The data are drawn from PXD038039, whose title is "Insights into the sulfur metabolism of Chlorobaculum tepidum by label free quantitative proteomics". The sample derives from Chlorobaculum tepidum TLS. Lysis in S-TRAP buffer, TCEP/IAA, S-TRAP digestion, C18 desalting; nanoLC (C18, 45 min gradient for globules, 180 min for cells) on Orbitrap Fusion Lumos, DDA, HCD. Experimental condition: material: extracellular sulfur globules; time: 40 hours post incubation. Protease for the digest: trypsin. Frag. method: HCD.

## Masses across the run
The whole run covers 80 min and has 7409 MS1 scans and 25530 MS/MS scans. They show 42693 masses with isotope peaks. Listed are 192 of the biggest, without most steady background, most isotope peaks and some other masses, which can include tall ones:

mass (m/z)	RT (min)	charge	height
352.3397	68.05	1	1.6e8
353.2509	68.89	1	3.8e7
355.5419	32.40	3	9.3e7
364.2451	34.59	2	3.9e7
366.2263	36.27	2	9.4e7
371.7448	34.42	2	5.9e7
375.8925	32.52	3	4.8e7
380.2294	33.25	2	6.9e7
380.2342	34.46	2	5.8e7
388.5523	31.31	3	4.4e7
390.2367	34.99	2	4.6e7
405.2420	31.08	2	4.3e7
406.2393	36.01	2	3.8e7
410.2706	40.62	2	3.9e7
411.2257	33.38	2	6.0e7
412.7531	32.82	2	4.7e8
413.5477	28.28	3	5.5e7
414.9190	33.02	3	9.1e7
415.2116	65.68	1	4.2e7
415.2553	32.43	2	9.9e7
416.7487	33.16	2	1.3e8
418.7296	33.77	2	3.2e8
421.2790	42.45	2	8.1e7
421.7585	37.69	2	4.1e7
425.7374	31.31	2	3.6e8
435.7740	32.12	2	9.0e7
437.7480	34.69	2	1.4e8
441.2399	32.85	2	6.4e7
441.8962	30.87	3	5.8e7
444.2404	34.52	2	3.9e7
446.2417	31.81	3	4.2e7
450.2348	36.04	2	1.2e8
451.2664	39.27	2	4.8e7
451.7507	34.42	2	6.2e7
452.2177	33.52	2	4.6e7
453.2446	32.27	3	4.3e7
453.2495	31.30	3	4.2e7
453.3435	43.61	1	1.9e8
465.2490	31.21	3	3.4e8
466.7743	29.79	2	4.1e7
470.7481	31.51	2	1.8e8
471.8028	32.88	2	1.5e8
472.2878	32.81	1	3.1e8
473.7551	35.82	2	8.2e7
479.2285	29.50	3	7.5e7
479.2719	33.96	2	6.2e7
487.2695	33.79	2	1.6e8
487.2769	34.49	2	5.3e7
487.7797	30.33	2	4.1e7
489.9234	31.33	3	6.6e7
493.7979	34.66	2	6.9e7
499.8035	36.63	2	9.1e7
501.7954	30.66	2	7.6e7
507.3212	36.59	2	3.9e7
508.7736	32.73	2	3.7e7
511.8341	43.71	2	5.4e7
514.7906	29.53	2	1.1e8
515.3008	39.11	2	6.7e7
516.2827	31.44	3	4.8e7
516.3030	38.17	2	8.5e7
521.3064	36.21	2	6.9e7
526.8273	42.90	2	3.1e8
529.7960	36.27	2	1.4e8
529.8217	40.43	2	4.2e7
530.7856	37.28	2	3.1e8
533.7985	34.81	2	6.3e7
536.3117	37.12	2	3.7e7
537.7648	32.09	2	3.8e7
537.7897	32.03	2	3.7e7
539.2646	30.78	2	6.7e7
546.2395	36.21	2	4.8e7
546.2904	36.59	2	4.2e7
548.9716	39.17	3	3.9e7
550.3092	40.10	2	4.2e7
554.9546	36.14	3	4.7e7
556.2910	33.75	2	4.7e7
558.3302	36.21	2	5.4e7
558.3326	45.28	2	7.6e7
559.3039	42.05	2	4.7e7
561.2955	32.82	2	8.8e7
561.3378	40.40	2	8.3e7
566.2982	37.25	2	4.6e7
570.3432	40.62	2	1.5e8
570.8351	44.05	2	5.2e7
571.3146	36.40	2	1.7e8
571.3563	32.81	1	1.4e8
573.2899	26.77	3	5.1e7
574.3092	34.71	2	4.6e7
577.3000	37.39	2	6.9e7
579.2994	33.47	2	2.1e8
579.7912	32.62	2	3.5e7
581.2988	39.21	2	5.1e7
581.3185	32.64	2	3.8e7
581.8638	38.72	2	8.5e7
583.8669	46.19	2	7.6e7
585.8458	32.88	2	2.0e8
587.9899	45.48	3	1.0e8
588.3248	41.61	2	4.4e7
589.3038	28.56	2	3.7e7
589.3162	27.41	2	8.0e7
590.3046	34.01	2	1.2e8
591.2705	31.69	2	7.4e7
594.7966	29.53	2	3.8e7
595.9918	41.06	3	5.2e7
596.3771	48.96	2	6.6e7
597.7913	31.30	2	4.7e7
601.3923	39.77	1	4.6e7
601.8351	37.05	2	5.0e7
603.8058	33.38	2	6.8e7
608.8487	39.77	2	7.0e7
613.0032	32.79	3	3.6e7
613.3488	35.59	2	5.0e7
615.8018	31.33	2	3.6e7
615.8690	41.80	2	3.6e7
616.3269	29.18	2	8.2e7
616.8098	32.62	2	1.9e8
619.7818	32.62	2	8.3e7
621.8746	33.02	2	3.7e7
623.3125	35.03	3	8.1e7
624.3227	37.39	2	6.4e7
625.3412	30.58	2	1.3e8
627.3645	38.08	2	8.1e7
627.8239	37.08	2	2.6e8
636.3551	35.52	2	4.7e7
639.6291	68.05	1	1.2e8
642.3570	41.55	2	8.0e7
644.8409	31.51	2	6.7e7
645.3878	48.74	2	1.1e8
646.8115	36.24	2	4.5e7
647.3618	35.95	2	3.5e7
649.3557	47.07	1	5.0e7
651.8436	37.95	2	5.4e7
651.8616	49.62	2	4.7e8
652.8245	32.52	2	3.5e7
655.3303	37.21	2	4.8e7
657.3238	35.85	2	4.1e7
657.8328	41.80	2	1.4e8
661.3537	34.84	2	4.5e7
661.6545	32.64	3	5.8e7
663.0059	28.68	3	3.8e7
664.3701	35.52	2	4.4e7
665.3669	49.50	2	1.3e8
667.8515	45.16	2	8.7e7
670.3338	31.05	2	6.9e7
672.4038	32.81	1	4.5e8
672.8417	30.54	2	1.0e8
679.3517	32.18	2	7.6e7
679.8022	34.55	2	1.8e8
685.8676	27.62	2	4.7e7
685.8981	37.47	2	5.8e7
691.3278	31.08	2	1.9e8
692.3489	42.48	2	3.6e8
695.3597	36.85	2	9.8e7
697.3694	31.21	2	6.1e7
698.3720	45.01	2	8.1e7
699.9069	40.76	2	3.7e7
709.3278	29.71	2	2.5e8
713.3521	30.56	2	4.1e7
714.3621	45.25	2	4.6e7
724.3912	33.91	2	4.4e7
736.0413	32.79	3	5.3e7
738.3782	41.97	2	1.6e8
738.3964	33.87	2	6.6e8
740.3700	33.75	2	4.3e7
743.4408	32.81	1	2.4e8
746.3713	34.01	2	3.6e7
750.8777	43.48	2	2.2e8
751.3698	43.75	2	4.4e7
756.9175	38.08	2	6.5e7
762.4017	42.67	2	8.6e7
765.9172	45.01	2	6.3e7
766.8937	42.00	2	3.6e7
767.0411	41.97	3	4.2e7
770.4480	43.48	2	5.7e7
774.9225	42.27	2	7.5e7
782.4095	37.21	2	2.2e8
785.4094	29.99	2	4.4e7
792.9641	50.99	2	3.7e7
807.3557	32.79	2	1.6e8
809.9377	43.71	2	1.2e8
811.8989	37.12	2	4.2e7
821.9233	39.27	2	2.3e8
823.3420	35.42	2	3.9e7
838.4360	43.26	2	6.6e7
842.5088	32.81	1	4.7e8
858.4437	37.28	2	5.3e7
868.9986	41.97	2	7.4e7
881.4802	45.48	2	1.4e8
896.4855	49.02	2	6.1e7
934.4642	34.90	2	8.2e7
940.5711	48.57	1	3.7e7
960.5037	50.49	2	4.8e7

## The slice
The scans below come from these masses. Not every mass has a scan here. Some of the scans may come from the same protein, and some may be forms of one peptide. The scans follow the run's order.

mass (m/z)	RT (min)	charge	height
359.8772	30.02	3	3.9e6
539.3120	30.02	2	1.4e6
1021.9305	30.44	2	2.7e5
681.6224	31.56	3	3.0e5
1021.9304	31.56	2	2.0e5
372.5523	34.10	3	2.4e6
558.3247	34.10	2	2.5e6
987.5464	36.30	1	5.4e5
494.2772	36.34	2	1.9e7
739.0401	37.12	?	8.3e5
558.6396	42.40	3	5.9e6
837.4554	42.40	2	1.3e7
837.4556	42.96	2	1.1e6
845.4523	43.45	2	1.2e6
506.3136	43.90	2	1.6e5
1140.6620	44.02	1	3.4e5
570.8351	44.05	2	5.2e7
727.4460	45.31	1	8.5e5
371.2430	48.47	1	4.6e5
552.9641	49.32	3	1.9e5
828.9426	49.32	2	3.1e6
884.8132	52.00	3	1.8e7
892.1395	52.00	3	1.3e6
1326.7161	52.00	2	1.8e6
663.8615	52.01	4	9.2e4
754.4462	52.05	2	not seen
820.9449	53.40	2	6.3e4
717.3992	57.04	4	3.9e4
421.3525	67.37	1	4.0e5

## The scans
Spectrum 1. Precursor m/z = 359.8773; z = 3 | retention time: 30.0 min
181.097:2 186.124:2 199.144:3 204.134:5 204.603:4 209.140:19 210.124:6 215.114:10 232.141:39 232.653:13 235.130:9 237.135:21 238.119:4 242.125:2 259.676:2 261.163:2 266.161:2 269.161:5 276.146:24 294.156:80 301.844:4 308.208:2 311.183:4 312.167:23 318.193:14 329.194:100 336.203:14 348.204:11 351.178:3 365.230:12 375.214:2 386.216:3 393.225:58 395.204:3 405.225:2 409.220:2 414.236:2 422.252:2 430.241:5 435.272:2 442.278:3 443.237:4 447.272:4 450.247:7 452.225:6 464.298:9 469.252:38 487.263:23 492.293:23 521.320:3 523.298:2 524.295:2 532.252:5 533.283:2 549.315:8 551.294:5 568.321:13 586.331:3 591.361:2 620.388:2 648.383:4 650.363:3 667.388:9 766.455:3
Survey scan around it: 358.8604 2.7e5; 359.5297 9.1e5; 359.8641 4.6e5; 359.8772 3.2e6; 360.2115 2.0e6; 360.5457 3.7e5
Leading candidate: GVHVVVGTPGR
Chance of being right: 99%
From: ATP-dependent RNA helicase DeaD (deaD-1, Q8KET5)
Ion assignments:
y2: 232.141
y3: 329.194
y4: 430.241
y5: 487.263
y6: 586.331
b3: 294.156
b4: 393.225
b5: 492.293
b6: 591.361
b7: 648.383
y2-NH3: 215.114
y3-H2O: 311.183
y3-NH3: 312.167
y5-H2O: 469.252
y5-H2O++: 235.130
y6-H2O: 568.321
y7-H2O: 667.388
y8-H2O: 766.455
b3-H2O: 276.146
a3: 266.161
a4: 365.230
a5: 464.298
a7: 620.388
int(VV): 199.144
int(VH-CO): 209.140
int(VH): 237.135
int(VHV): 336.203
int(VHVV): 435.272

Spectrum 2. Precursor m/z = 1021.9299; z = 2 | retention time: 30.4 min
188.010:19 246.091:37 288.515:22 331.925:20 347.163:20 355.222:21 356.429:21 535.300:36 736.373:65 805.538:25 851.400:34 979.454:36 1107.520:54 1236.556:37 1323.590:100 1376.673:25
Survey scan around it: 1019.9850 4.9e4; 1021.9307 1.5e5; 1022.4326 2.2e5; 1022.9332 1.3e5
Leading candidate: MNEPTM[+15.9949]SEQQDNSVNFR
Chance of being right: 75%
Close rivals: MNEP[+15.9949]TMSEQQDNSVNFR [20%]
The site of the modification is ambiguous.
From: ATP-dependent RNA helicase DeaD (deaD-1, Q8KET5)
Ion assignments under the best match:
y4: 535.300
y6: 736.373
y7: 851.400
y8: 979.454
y9: 1107.520
y10: 1236.556
y11: 1323.590
b2: 246.091

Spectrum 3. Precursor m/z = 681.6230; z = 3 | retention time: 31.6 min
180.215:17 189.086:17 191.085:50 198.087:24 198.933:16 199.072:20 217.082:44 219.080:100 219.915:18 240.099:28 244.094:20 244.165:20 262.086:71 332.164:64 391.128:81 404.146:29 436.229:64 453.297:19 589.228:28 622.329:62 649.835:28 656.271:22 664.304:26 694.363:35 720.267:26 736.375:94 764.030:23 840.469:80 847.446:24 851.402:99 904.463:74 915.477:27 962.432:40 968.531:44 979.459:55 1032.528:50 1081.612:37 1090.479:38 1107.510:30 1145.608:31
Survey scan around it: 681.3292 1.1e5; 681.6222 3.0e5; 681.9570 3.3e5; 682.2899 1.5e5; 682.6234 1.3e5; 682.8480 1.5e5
Leading candidate: M[+15.9949]NEPTMSEQQDNSVNFR
Chance of being right: 99%
From: ATP-dependent RNA helicase DeaD (deaD-1, Q8KET5)
Ion assignments:
y3: 436.229
y5: 622.329
y6: 736.375
y7: 851.402
y8: 979.459
y9: 1107.510
b2: 262.086
b3: 391.128
b5: 589.228
b6: 720.267
y8-NH3: 962.432
b2-CH4SO: 198.087
b6-CH4SO: 656.271
int(SE-CO): 189.086
int(MS-CO): 191.085
int(SE-H2O): 199.072
int(SE): 217.082
int(MS): 219.080
int(NE): 244.094

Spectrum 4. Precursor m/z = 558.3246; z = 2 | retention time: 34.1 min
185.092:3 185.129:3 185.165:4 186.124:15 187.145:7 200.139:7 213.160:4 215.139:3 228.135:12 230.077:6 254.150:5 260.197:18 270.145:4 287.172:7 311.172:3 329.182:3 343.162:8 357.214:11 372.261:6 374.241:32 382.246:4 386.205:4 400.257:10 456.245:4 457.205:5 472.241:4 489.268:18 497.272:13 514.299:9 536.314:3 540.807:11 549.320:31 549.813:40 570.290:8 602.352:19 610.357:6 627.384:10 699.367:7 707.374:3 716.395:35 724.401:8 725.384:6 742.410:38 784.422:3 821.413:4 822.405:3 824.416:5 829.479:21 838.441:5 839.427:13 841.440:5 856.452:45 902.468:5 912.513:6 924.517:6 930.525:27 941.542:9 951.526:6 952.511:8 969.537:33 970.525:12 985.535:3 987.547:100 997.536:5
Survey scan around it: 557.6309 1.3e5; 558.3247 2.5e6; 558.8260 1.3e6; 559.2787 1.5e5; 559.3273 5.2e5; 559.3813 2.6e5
Leading candidate: KGTLNLDNLK
Chance of being right: 99%
From: ATP-dependent RNA helicase DeaD (deaD-1, Q8KET5)
Ion assignments:
y2: 260.197
y3: 374.241
y4: 489.268
y5: 602.352
y6: 716.395
y7: 829.479
y8: 930.525
y9: 987.547
b2: 186.124
b3: 287.172
b4: 400.257
b5: 514.299
b6: 627.384
b7: 742.410
b8: 856.452
b9: 969.537
y3-NH3: 357.214
y4-NH3: 472.241
y6-NH3: 699.367
y8-H2O: 912.513
y9-NH3: 970.525
b3-NH3: 270.145
b4-H2O: 382.246
b5-NH3: 497.272
b6-NH3: 610.357
b7-H2O: 724.401
b7-NH3: 725.384
b8-H2O: 838.441
b8-NH3: 839.427
b9-H2O: 951.526
b9-NH3: 952.511
a4: 372.261
a9: 941.542
prec-H2O++: 549.320
prec-NH3++: 549.813
int(TL-CO): 187.145
int(LN-CO): 200.139
int(TL): 215.139
int(LN): 228.135
int(DN): 230.077
int(TLN-H2O): 311.172
int(TLN): 329.182
int(NLD): 343.162
int(GTLN): 386.205
int(LNLD): 456.245
int(NLDN): 457.205

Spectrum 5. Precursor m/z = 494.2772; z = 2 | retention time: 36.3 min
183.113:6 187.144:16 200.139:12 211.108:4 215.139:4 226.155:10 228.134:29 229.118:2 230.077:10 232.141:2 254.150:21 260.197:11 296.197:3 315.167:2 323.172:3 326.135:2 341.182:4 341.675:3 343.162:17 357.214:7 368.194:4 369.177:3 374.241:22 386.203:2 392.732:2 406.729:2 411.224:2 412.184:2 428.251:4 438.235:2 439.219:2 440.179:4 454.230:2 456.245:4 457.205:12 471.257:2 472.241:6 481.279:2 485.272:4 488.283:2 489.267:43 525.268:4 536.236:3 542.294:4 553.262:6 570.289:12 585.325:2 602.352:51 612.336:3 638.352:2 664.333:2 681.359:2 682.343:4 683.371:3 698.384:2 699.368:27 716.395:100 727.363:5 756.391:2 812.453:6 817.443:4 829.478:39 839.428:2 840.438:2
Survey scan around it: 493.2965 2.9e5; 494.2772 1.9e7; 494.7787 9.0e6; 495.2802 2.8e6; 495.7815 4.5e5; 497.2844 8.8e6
Against scan 4, this peptide measures about 128.09 Da lighter. Shared peaks include that scan's y2, y3, y4, y5, y6 and y7. Shifted by that mass: scan 4's b5 to 386.203 (b4 here).
Leading candidate: GTLNLDNLK
Chance of being right: 99%
From: ATP-dependent RNA helicase DeaD (deaD-1, Q8KET5)
Ion assignments:
y2: 260.197
y3: 374.241
y4: 489.267
y5: 602.352
y6: 716.395
y7: 829.478
b4: 386.203
y3-NH3: 357.214
y4-H2O: 471.257
y4-NH3: 472.241
y5-NH3: 585.325
y6-H2O: 698.384
y6-NH3: 699.368
y7-NH3: 812.453
y7-NH3++: 406.729
b3-H2O: 254.150
b4-H2O: 368.194
b4-NH3: 369.177
b5-H2O: 481.279
prec-H2O++: 485.272
int(TL-CO): 187.144
int(LN-CO): 200.139
int(TL): 215.139
int(LN): 228.134
int(LD): 229.118
int(DN): 230.077
int(NLD): 343.162
int(LNLD): 456.245
int(NLDN): 457.205

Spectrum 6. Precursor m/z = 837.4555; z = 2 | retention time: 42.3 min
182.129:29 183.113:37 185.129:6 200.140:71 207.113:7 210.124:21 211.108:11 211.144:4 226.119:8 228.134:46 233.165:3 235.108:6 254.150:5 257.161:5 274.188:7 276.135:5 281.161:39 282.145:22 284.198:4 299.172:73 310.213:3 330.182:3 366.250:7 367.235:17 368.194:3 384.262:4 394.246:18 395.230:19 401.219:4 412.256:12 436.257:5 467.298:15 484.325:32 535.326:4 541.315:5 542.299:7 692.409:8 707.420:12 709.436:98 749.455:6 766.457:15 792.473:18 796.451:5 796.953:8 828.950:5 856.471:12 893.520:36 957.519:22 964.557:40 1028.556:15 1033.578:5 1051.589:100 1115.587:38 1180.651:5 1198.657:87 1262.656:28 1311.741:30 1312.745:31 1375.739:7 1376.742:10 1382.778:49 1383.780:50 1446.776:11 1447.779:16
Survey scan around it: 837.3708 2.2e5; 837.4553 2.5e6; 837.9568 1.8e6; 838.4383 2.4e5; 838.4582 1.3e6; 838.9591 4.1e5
Leading candidate: QVALFSATM[+15.9949]PQPIVR
Chance of being right: 99%
From: ATP-dependent RNA helicase DeaD (deaD-1, Q8KET5)
Ion assignments:
y2: 274.188
y4: 484.325
y6: 709.436
y7: 856.471
y8: 957.519
y9: 1028.556
y10: 1115.587
y11: 1262.656
y12: 1375.739
y13: 1446.776
b2: 228.134
b3: 299.172
b4: 412.256
y2-NH3: 257.161
y4-NH3: 467.298
y6-NH3: 692.409
y7-CH4SO: 792.473
y8-CH4SO: 893.520
y9-CH4SO: 964.557
y10-CH4SO: 1051.589
y11-CH4SO: 1198.657
y12-CH4SO: 1311.741
y13-CH4SO: 1382.778
b2-H2O: 210.124
b2-NH3: 211.108
b3-H2O: 281.161
b3-NH3: 282.145
b4-H2O: 394.246
b4-NH3: 395.230
b5-H2O: 541.315
b5-NH3: 542.299
a2: 200.140
a4: 384.262
prec-NH3++: 828.950
int(AL): 185.129
int(FS-CO): 207.113
int(PI): 211.144
int(PQ): 226.119
int(FS): 235.108
int(VAL): 284.198
int(PIV): 310.213
int(PQPI): 436.257
int(PQPIV): 535.326
y12-CH4SO 13C: 1312.745
y12 13C: 1376.742
y13-CH4SO 13C: 1383.780
y13 13C: 1447.779

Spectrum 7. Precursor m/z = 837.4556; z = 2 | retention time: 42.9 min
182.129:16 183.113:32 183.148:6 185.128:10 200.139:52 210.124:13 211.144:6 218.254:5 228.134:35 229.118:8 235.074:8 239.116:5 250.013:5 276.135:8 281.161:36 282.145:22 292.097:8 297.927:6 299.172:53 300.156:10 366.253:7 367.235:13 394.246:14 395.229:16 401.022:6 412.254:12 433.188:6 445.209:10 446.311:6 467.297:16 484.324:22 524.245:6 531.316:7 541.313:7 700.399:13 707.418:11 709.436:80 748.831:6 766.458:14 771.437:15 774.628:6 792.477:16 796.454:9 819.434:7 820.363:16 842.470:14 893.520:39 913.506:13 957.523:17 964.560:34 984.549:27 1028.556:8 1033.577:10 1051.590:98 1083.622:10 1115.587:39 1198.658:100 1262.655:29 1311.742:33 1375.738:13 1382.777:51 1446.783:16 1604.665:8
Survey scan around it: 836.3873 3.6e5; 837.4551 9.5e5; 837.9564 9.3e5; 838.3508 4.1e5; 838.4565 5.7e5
Same precursor as scan 6. Recurring here: that scan's y4, y6, y8, y9, y10, y11, y12 and y13.
Leading candidate: QVALFSATM[+15.9949]PQPIVR
Chance of being right: 99%
From: ATP-dependent RNA helicase DeaD (deaD-1, Q8KET5)
Ion assignments:
y4: 484.324
y6: 709.436
y8: 957.523
y9: 1028.556
y10: 1115.587
y11: 1262.655
y12: 1375.738
y13: 1446.783
b2: 228.134
b3: 299.172
b4: 412.254
y4-NH3: 467.297
y7-CH4SO: 792.477
y8-CH4SO: 893.520
y9-CH4SO: 964.560
y10-CH4SO: 1051.590
y11-CH4SO: 1198.658
y12-CH4SO: 1311.742
y13-CH4SO: 1382.777
b2-H2O: 210.124
b3-H2O: 281.161
b3-NH3: 282.145
b4-H2O: 394.246
b4-NH3: 395.229
b5-H2O: 541.313
a2: 200.139
int(PI-CO): 183.148
int(AL): 185.128
int(PI): 211.144

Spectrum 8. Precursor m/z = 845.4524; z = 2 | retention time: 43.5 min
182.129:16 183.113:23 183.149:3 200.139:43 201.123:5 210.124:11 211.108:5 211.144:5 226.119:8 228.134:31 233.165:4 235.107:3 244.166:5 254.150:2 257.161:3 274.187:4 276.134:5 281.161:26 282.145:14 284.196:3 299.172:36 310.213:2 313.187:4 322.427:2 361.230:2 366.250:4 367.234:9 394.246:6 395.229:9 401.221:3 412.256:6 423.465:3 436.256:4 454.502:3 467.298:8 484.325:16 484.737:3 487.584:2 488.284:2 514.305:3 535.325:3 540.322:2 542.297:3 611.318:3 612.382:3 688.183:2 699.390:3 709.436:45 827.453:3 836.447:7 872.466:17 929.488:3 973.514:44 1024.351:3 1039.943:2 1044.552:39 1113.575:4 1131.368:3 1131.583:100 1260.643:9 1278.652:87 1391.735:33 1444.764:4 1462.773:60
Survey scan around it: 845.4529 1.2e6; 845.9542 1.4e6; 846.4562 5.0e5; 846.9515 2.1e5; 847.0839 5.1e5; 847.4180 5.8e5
Relative to scan 7, this peptide measures about 15.99 Da heavier. Shared peaks include that scan's b2, b3, b4, y4 and y6. Moved by the same mass: that scan's y8 to 973.514, y9 to 1044.552, y10 to 1131.583, y11 to 1278.652, y12 to 1391.735.
Leading candidate: QVALFSATM[+31.9898]PQPIVR
Chance of being right: 90%
From: ATP-dependent RNA helicase DeaD (deaD-1, Q8KET5)
Ion assignments:
y2: 274.187
y4: 484.325
y5: 612.382
y6: 709.436
y7: 872.466
y8: 973.514
y9: 1044.552
y10: 1131.583
y11: 1278.652
y12: 1391.735
y13: 1462.773
b2: 228.134
b3: 299.172
b4: 412.256
y2-NH3: 257.161
y4-NH3: 467.298
y10-H2O: 1113.575
y11-H2O: 1260.643
y13-H2O: 1444.764
b2-H2O: 210.124
b2-NH3: 211.108
b3-H2O: 281.161
b3-NH3: 282.145
b4-H2O: 394.246
b4-NH3: 395.229
b5-NH3: 542.297
a2: 200.139
prec-H2O++: 836.447
int(PI-CO): 183.149
int(PI): 211.144
int(PQ): 226.119
int(FS): 235.107
int(VAL): 284.196
int(PIV): 310.213
int(PQPI): 436.256
int(PQPIV): 535.325

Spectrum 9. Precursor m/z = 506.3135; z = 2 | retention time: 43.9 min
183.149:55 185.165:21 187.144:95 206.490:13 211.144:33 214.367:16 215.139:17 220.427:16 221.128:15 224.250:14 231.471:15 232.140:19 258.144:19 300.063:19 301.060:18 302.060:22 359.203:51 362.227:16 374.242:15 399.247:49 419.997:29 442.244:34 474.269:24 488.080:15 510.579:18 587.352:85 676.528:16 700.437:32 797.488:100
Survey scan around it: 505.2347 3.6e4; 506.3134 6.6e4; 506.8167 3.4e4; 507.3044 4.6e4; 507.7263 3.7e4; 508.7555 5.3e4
Leading candidate: TIPLLLEGR
Chance of being right: 99%
From: ATP-dependent RNA helicase DeaD (deaD-1, Q8KET5)
Ion assignments:
y2: 232.140
y4: 474.269
y5: 587.352
y6: 700.437
y7: 797.488
y7++: 399.247
b2: 215.139
a2: 187.144
int(IP-CO): 183.149
int(IP): 211.144

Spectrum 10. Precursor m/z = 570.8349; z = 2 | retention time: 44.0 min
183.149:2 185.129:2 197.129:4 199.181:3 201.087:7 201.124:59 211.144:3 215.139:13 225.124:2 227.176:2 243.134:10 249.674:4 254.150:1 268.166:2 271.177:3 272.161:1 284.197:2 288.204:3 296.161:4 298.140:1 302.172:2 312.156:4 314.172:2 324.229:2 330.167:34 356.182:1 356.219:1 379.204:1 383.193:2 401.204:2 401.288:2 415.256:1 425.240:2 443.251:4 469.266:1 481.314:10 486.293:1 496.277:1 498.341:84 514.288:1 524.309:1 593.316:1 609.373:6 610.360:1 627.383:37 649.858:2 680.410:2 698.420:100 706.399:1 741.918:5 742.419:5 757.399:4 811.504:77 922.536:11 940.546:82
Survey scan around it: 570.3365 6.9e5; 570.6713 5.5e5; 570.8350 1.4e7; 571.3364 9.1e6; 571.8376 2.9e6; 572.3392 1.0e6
Leading candidate: SLELAEPLLR
Chance of being right: 99%
From: ATP-dependent RNA helicase DeaD (deaD-1, Q8KET5)
Ion assignments:
y2: 288.204
y3: 401.288
y4: 498.341
y5: 627.383
y6: 698.420
y7: 811.504
y8: 940.546
b2: 201.124
b3: 330.167
b4: 443.251
b5: 514.288
y2-NH3: 271.177
y4-NH3: 481.314
y5-H2O: 609.373
y5-NH3: 610.360
y6-H2O: 680.410
y8-H2O: 922.536
b3-H2O: 312.156
b4-H2O: 425.240
b5-H2O: 496.277
a3: 302.172
a4: 415.256
a5: 486.293
int(PL-CO): 183.149
int(LA): 185.129
int(LL-CO): 199.181
int(AE): 201.087
int(PL): 211.144
int(LE-CO): 215.139
int(LE-H2O): 225.124
int(LL): 227.176
int(LE): 243.134
int(ELA-H2O): 296.161
int(AEP): 298.140
int(ELA): 314.172
int(PLL): 324.229
int(LEL): 356.219

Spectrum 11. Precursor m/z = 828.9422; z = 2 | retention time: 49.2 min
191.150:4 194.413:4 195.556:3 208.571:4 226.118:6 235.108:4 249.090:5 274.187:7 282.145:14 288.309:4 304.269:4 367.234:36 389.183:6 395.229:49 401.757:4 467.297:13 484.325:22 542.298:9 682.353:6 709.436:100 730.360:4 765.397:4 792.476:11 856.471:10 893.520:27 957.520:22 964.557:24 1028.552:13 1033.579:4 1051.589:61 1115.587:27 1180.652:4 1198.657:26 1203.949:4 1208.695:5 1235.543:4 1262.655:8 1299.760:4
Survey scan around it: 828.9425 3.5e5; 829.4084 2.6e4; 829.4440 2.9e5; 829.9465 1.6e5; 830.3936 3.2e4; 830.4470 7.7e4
Against scan 6, the neutral mass is about 17.03 Da lighter. Recurring here: that scan's y2, y4, y6, y7, y8, y9, y10 and y11. Moved by the same mass: scan 6's b3 to 282.145, b4 to 395.229.
Leading candidate: [-17.0265]-QVALFSATM[+15.9949]PQPIVR
Chance of being right: 99%
From: ATP-dependent RNA helicase DeaD (deaD-1, Q8KET5)
Ion assignments:
y2: 274.187
y4: 484.325
y6: 709.436
y7: 856.471
y8: 957.520
y9: 1028.552
y10: 1115.587
y11: 1262.655
b3: 282.145
b4: 395.229
b5: 542.298
y4-NH3: 467.297
y7-CH4SO: 792.476
y8-CH4SO: 893.520
y9-CH4SO: 964.557
y10-CH4SO: 1051.589
y11-CH4SO: 1198.657
b7-H2O: 682.353
a4: 367.234
int(PQ): 226.118
int(FS): 235.108
int(TM[+15.9949]): 249.090

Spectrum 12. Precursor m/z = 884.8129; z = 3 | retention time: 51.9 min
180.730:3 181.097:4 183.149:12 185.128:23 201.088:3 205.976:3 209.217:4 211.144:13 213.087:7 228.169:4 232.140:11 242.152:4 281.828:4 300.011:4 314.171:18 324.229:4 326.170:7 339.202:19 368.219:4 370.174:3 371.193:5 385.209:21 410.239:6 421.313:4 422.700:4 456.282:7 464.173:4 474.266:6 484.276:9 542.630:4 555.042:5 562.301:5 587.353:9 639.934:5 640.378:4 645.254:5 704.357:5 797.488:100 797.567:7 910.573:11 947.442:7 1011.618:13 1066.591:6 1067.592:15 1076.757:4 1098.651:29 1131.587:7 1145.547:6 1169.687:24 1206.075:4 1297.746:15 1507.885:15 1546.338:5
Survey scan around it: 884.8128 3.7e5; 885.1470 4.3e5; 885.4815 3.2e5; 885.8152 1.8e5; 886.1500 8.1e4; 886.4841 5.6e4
Against scan 9, the neutral mass is about 1640.80 Da heavier. The peaks in common include scan 9's y2, y4, y5 and y7.
Leading candidate: ALEAVGYENPTPIQASTIPLLLEGR
Chance of being right: 99%
From: ATP-dependent RNA helicase DeaD (deaD-1, Q8KET5)
Ion assignments:
y2: 232.140
y3++: 181.097
y4: 474.266
y5: 587.353
y7: 797.488
y8: 910.573
y9: 1011.618
y10: 1098.651
y11: 1169.687
y12: 1297.746
y14: 1507.885
b2: 185.128
b3: 314.171
b4: 385.209
b5: 484.276
b7: 704.357
b9: 947.442
b11: 1145.547
y12-H2O++: 640.378
a5: 456.282
int(PI-CO): 183.149
int(EA): 201.088
int(PI): 211.144
int(IQ): 242.152
int(IPL): 324.229
int(PIQ): 339.202
int(PIQA): 410.239

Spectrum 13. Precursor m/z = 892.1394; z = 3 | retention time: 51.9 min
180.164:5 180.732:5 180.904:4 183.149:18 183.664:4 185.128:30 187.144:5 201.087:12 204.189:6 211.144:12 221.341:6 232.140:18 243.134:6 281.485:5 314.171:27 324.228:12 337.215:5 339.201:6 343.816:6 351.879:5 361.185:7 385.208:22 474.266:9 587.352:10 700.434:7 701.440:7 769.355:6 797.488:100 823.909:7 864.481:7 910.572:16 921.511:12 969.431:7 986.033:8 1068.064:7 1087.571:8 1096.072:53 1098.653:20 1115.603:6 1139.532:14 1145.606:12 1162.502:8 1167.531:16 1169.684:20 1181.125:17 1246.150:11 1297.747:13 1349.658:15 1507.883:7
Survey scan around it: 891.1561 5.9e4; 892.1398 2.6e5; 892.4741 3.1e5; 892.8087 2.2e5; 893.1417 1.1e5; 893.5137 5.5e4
Against scan 12, the neutral mass is about 21.98 Da heavier. The peaks in common include scan 12's y4, y5, y7, y8, y10, y11, y12 and y14. Moved by the same mass: that scan's b9 to 969.431, b11 to 1167.531.
Leading candidate: ALEAVGYENPTPIQASTIPLLLEGR + a sodium ion in place of a proton (+21.982 Da) (site open)
Chance of being right: 90%
From: ATP-dependent RNA helicase DeaD (deaD-1, Q8KET5)
Ion assignments:
y2: 232.140
y3: 361.185
y4: 474.266
y5: 587.352
y6: 700.434
y7: 797.488
y8: 910.572
y10: 1098.653
y11: 1169.684
y12: 1297.747
y14: 1507.883
y18++: 986.033
y20++: 1096.072
y21++: 1145.606
y22++: 1181.125
b2: 185.128
b3: 314.171
b4: 385.208
b9: 969.431
b11: 1167.531
a11: 1139.532
int(PI-CO): 183.149
int(EA): 201.087
int(PI): 211.144
int(LE): 243.134
int(IPL): 324.228
int(PIQ): 339.201

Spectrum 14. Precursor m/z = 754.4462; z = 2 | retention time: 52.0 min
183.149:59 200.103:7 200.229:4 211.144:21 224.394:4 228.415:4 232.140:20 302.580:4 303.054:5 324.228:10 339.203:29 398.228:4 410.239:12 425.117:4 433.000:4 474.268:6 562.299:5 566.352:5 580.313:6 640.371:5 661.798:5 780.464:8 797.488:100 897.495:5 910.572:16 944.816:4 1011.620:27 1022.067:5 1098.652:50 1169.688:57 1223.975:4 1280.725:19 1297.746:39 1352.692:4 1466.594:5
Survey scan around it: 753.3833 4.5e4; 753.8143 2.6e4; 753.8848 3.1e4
Relative to scan 9, this peptide measures about 496.27 Da heavier. The peaks in common include that scan's y2, y4 and y7.
Leading candidate: PIQASTIPLLLEGR
Chance of being right: 99%
From: ATP-dependent RNA helicase DeaD (deaD-1, Q8KET5)
Ion assignments:
y2: 232.140
y4: 474.268
y7: 797.488
y8: 910.572
y9: 1011.620
y10: 1098.652
y11: 1169.688
y12: 1297.746
b2: 211.144
b3: 339.203
b4: 410.239
y7-NH3: 780.464
y12-NH3: 1280.725
y12-H2O++: 640.371
b6-H2O: 580.313
a2: 183.149
int(QA): 200.103
int(IPL): 324.228
int(PLLLE): 566.352

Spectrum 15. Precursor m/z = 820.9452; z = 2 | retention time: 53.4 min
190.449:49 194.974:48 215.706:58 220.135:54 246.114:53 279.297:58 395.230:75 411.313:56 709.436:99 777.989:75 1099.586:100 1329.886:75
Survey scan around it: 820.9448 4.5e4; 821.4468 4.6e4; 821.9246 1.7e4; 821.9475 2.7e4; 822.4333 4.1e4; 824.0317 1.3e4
Relative to scan 11, this peptide measures about 15.99 Da lighter. The peaks in common include that scan's b4 and y6. Moved by the same mass: that scan's y10 to 1099.586.
Leading candidate: [-17.0265]-QVALFSATMPQPIVR
Chance of being right: 60%
From: ATP-dependent RNA helicase DeaD (deaD-1, Q8KET5), if the peptide is right
Ion assignments:
y6: 709.436
y10: 1099.586
b4: 395.230

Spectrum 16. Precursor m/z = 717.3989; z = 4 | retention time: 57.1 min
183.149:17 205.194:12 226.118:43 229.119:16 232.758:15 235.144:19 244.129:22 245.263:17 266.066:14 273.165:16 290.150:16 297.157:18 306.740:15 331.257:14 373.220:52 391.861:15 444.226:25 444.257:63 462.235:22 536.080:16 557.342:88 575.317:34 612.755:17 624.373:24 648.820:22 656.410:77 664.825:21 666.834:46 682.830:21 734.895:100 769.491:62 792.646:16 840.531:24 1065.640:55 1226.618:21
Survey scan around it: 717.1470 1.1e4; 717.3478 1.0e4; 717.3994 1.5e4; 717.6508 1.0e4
Leading candidate: TAAFALPVLSNIDLSATDPQALVLAPTR picked at isotope +1
Chance of being right: 90%
From: ATP-dependent RNA helicase DeaD (deaD-1, Q8KET5)
Ion assignments:
y3: 373.220
y4: 444.257
y5: 557.342
y6: 656.410
y7: 769.491
y8: 840.531
y10: 1065.640
b3: 244.129
b5: 462.235
b6: 575.317
b3-H2O: 226.118
b5-H2O: 444.226
int(ID): 229.119
int(AAF): 290.150
int(PQA): 297.157
int(PVLSNI): 624.373

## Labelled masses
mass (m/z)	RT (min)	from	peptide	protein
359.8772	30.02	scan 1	GVHVVVGTPGR	deaD-1
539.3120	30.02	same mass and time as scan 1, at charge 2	GVHVVVGTPGR	deaD-1
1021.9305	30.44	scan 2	MNEPTM[+15.9949]SEQQDNSVNFR (site uncertain)	deaD-1
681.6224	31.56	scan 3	M[+15.9949]NEPTMSEQQDNSVNFR	deaD-1
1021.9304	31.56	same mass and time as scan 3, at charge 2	M[+15.9949]NEPTMSEQQDNSVNFR	deaD-1
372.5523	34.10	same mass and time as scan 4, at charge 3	KGTLNLDNLK	deaD-1
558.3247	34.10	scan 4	KGTLNLDNLK	deaD-1
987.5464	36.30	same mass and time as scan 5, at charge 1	GTLNLDNLK	deaD-1
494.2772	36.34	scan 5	GTLNLDNLK	deaD-1
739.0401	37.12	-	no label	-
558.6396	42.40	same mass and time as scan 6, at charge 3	QVALFSATM[+15.9949]PQPIVR	deaD-1
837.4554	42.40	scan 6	QVALFSATM[+15.9949]PQPIVR	deaD-1
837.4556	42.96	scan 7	QVALFSATM[+15.9949]PQPIVR	deaD-1
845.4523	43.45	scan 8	QVALFSATM[+31.9898]PQPIVR	deaD-1
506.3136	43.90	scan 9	TIPLLLEGR	deaD-1
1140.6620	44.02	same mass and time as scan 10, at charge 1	SLELAEPLLR	deaD-1
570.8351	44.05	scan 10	SLELAEPLLR	deaD-1
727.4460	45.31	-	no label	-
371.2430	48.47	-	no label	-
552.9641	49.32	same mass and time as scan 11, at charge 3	[-17.0265]-QVALFSATM[+15.9949]PQPIVR	deaD-1
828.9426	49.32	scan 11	[-17.0265]-QVALFSATM[+15.9949]PQPIVR	deaD-1
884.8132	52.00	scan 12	ALEAVGYENPTPIQASTIPLLLEGR	deaD-1
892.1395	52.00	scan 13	ALEAVGYENPTPIQASTIPLLLEGR with a sodium ion in place of a proton (+21.982 Da); the site is not settled	deaD-1
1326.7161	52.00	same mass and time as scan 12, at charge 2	ALEAVGYENPTPIQASTIPLLLEGR	deaD-1
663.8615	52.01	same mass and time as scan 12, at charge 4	ALEAVGYENPTPIQASTIPLLLEGR	deaD-1
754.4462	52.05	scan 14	PIQASTIPLLLEGR	deaD-1
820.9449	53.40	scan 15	[-17.0265]-QVALFSATMPQPIVR (uncertain)	deaD-1, if the peptide is right
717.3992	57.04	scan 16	TAAFALPVLSNIDLSATDPQALVLAPTR picked at isotope +1	deaD-1
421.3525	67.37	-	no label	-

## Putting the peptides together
- Scans 1, 2, 3, 4, 5, 6, 7, 8, 9, 10, 11, 12, 13, 14 and 16: 10 peptides of ATP-dependent RNA helicase DeaD (deaD-1, Q8KET5). These scans cover residues 14-65, 78-105, 146-156, 163-172 and 203-217 of its 657 residues. Scan 15 may belong here too.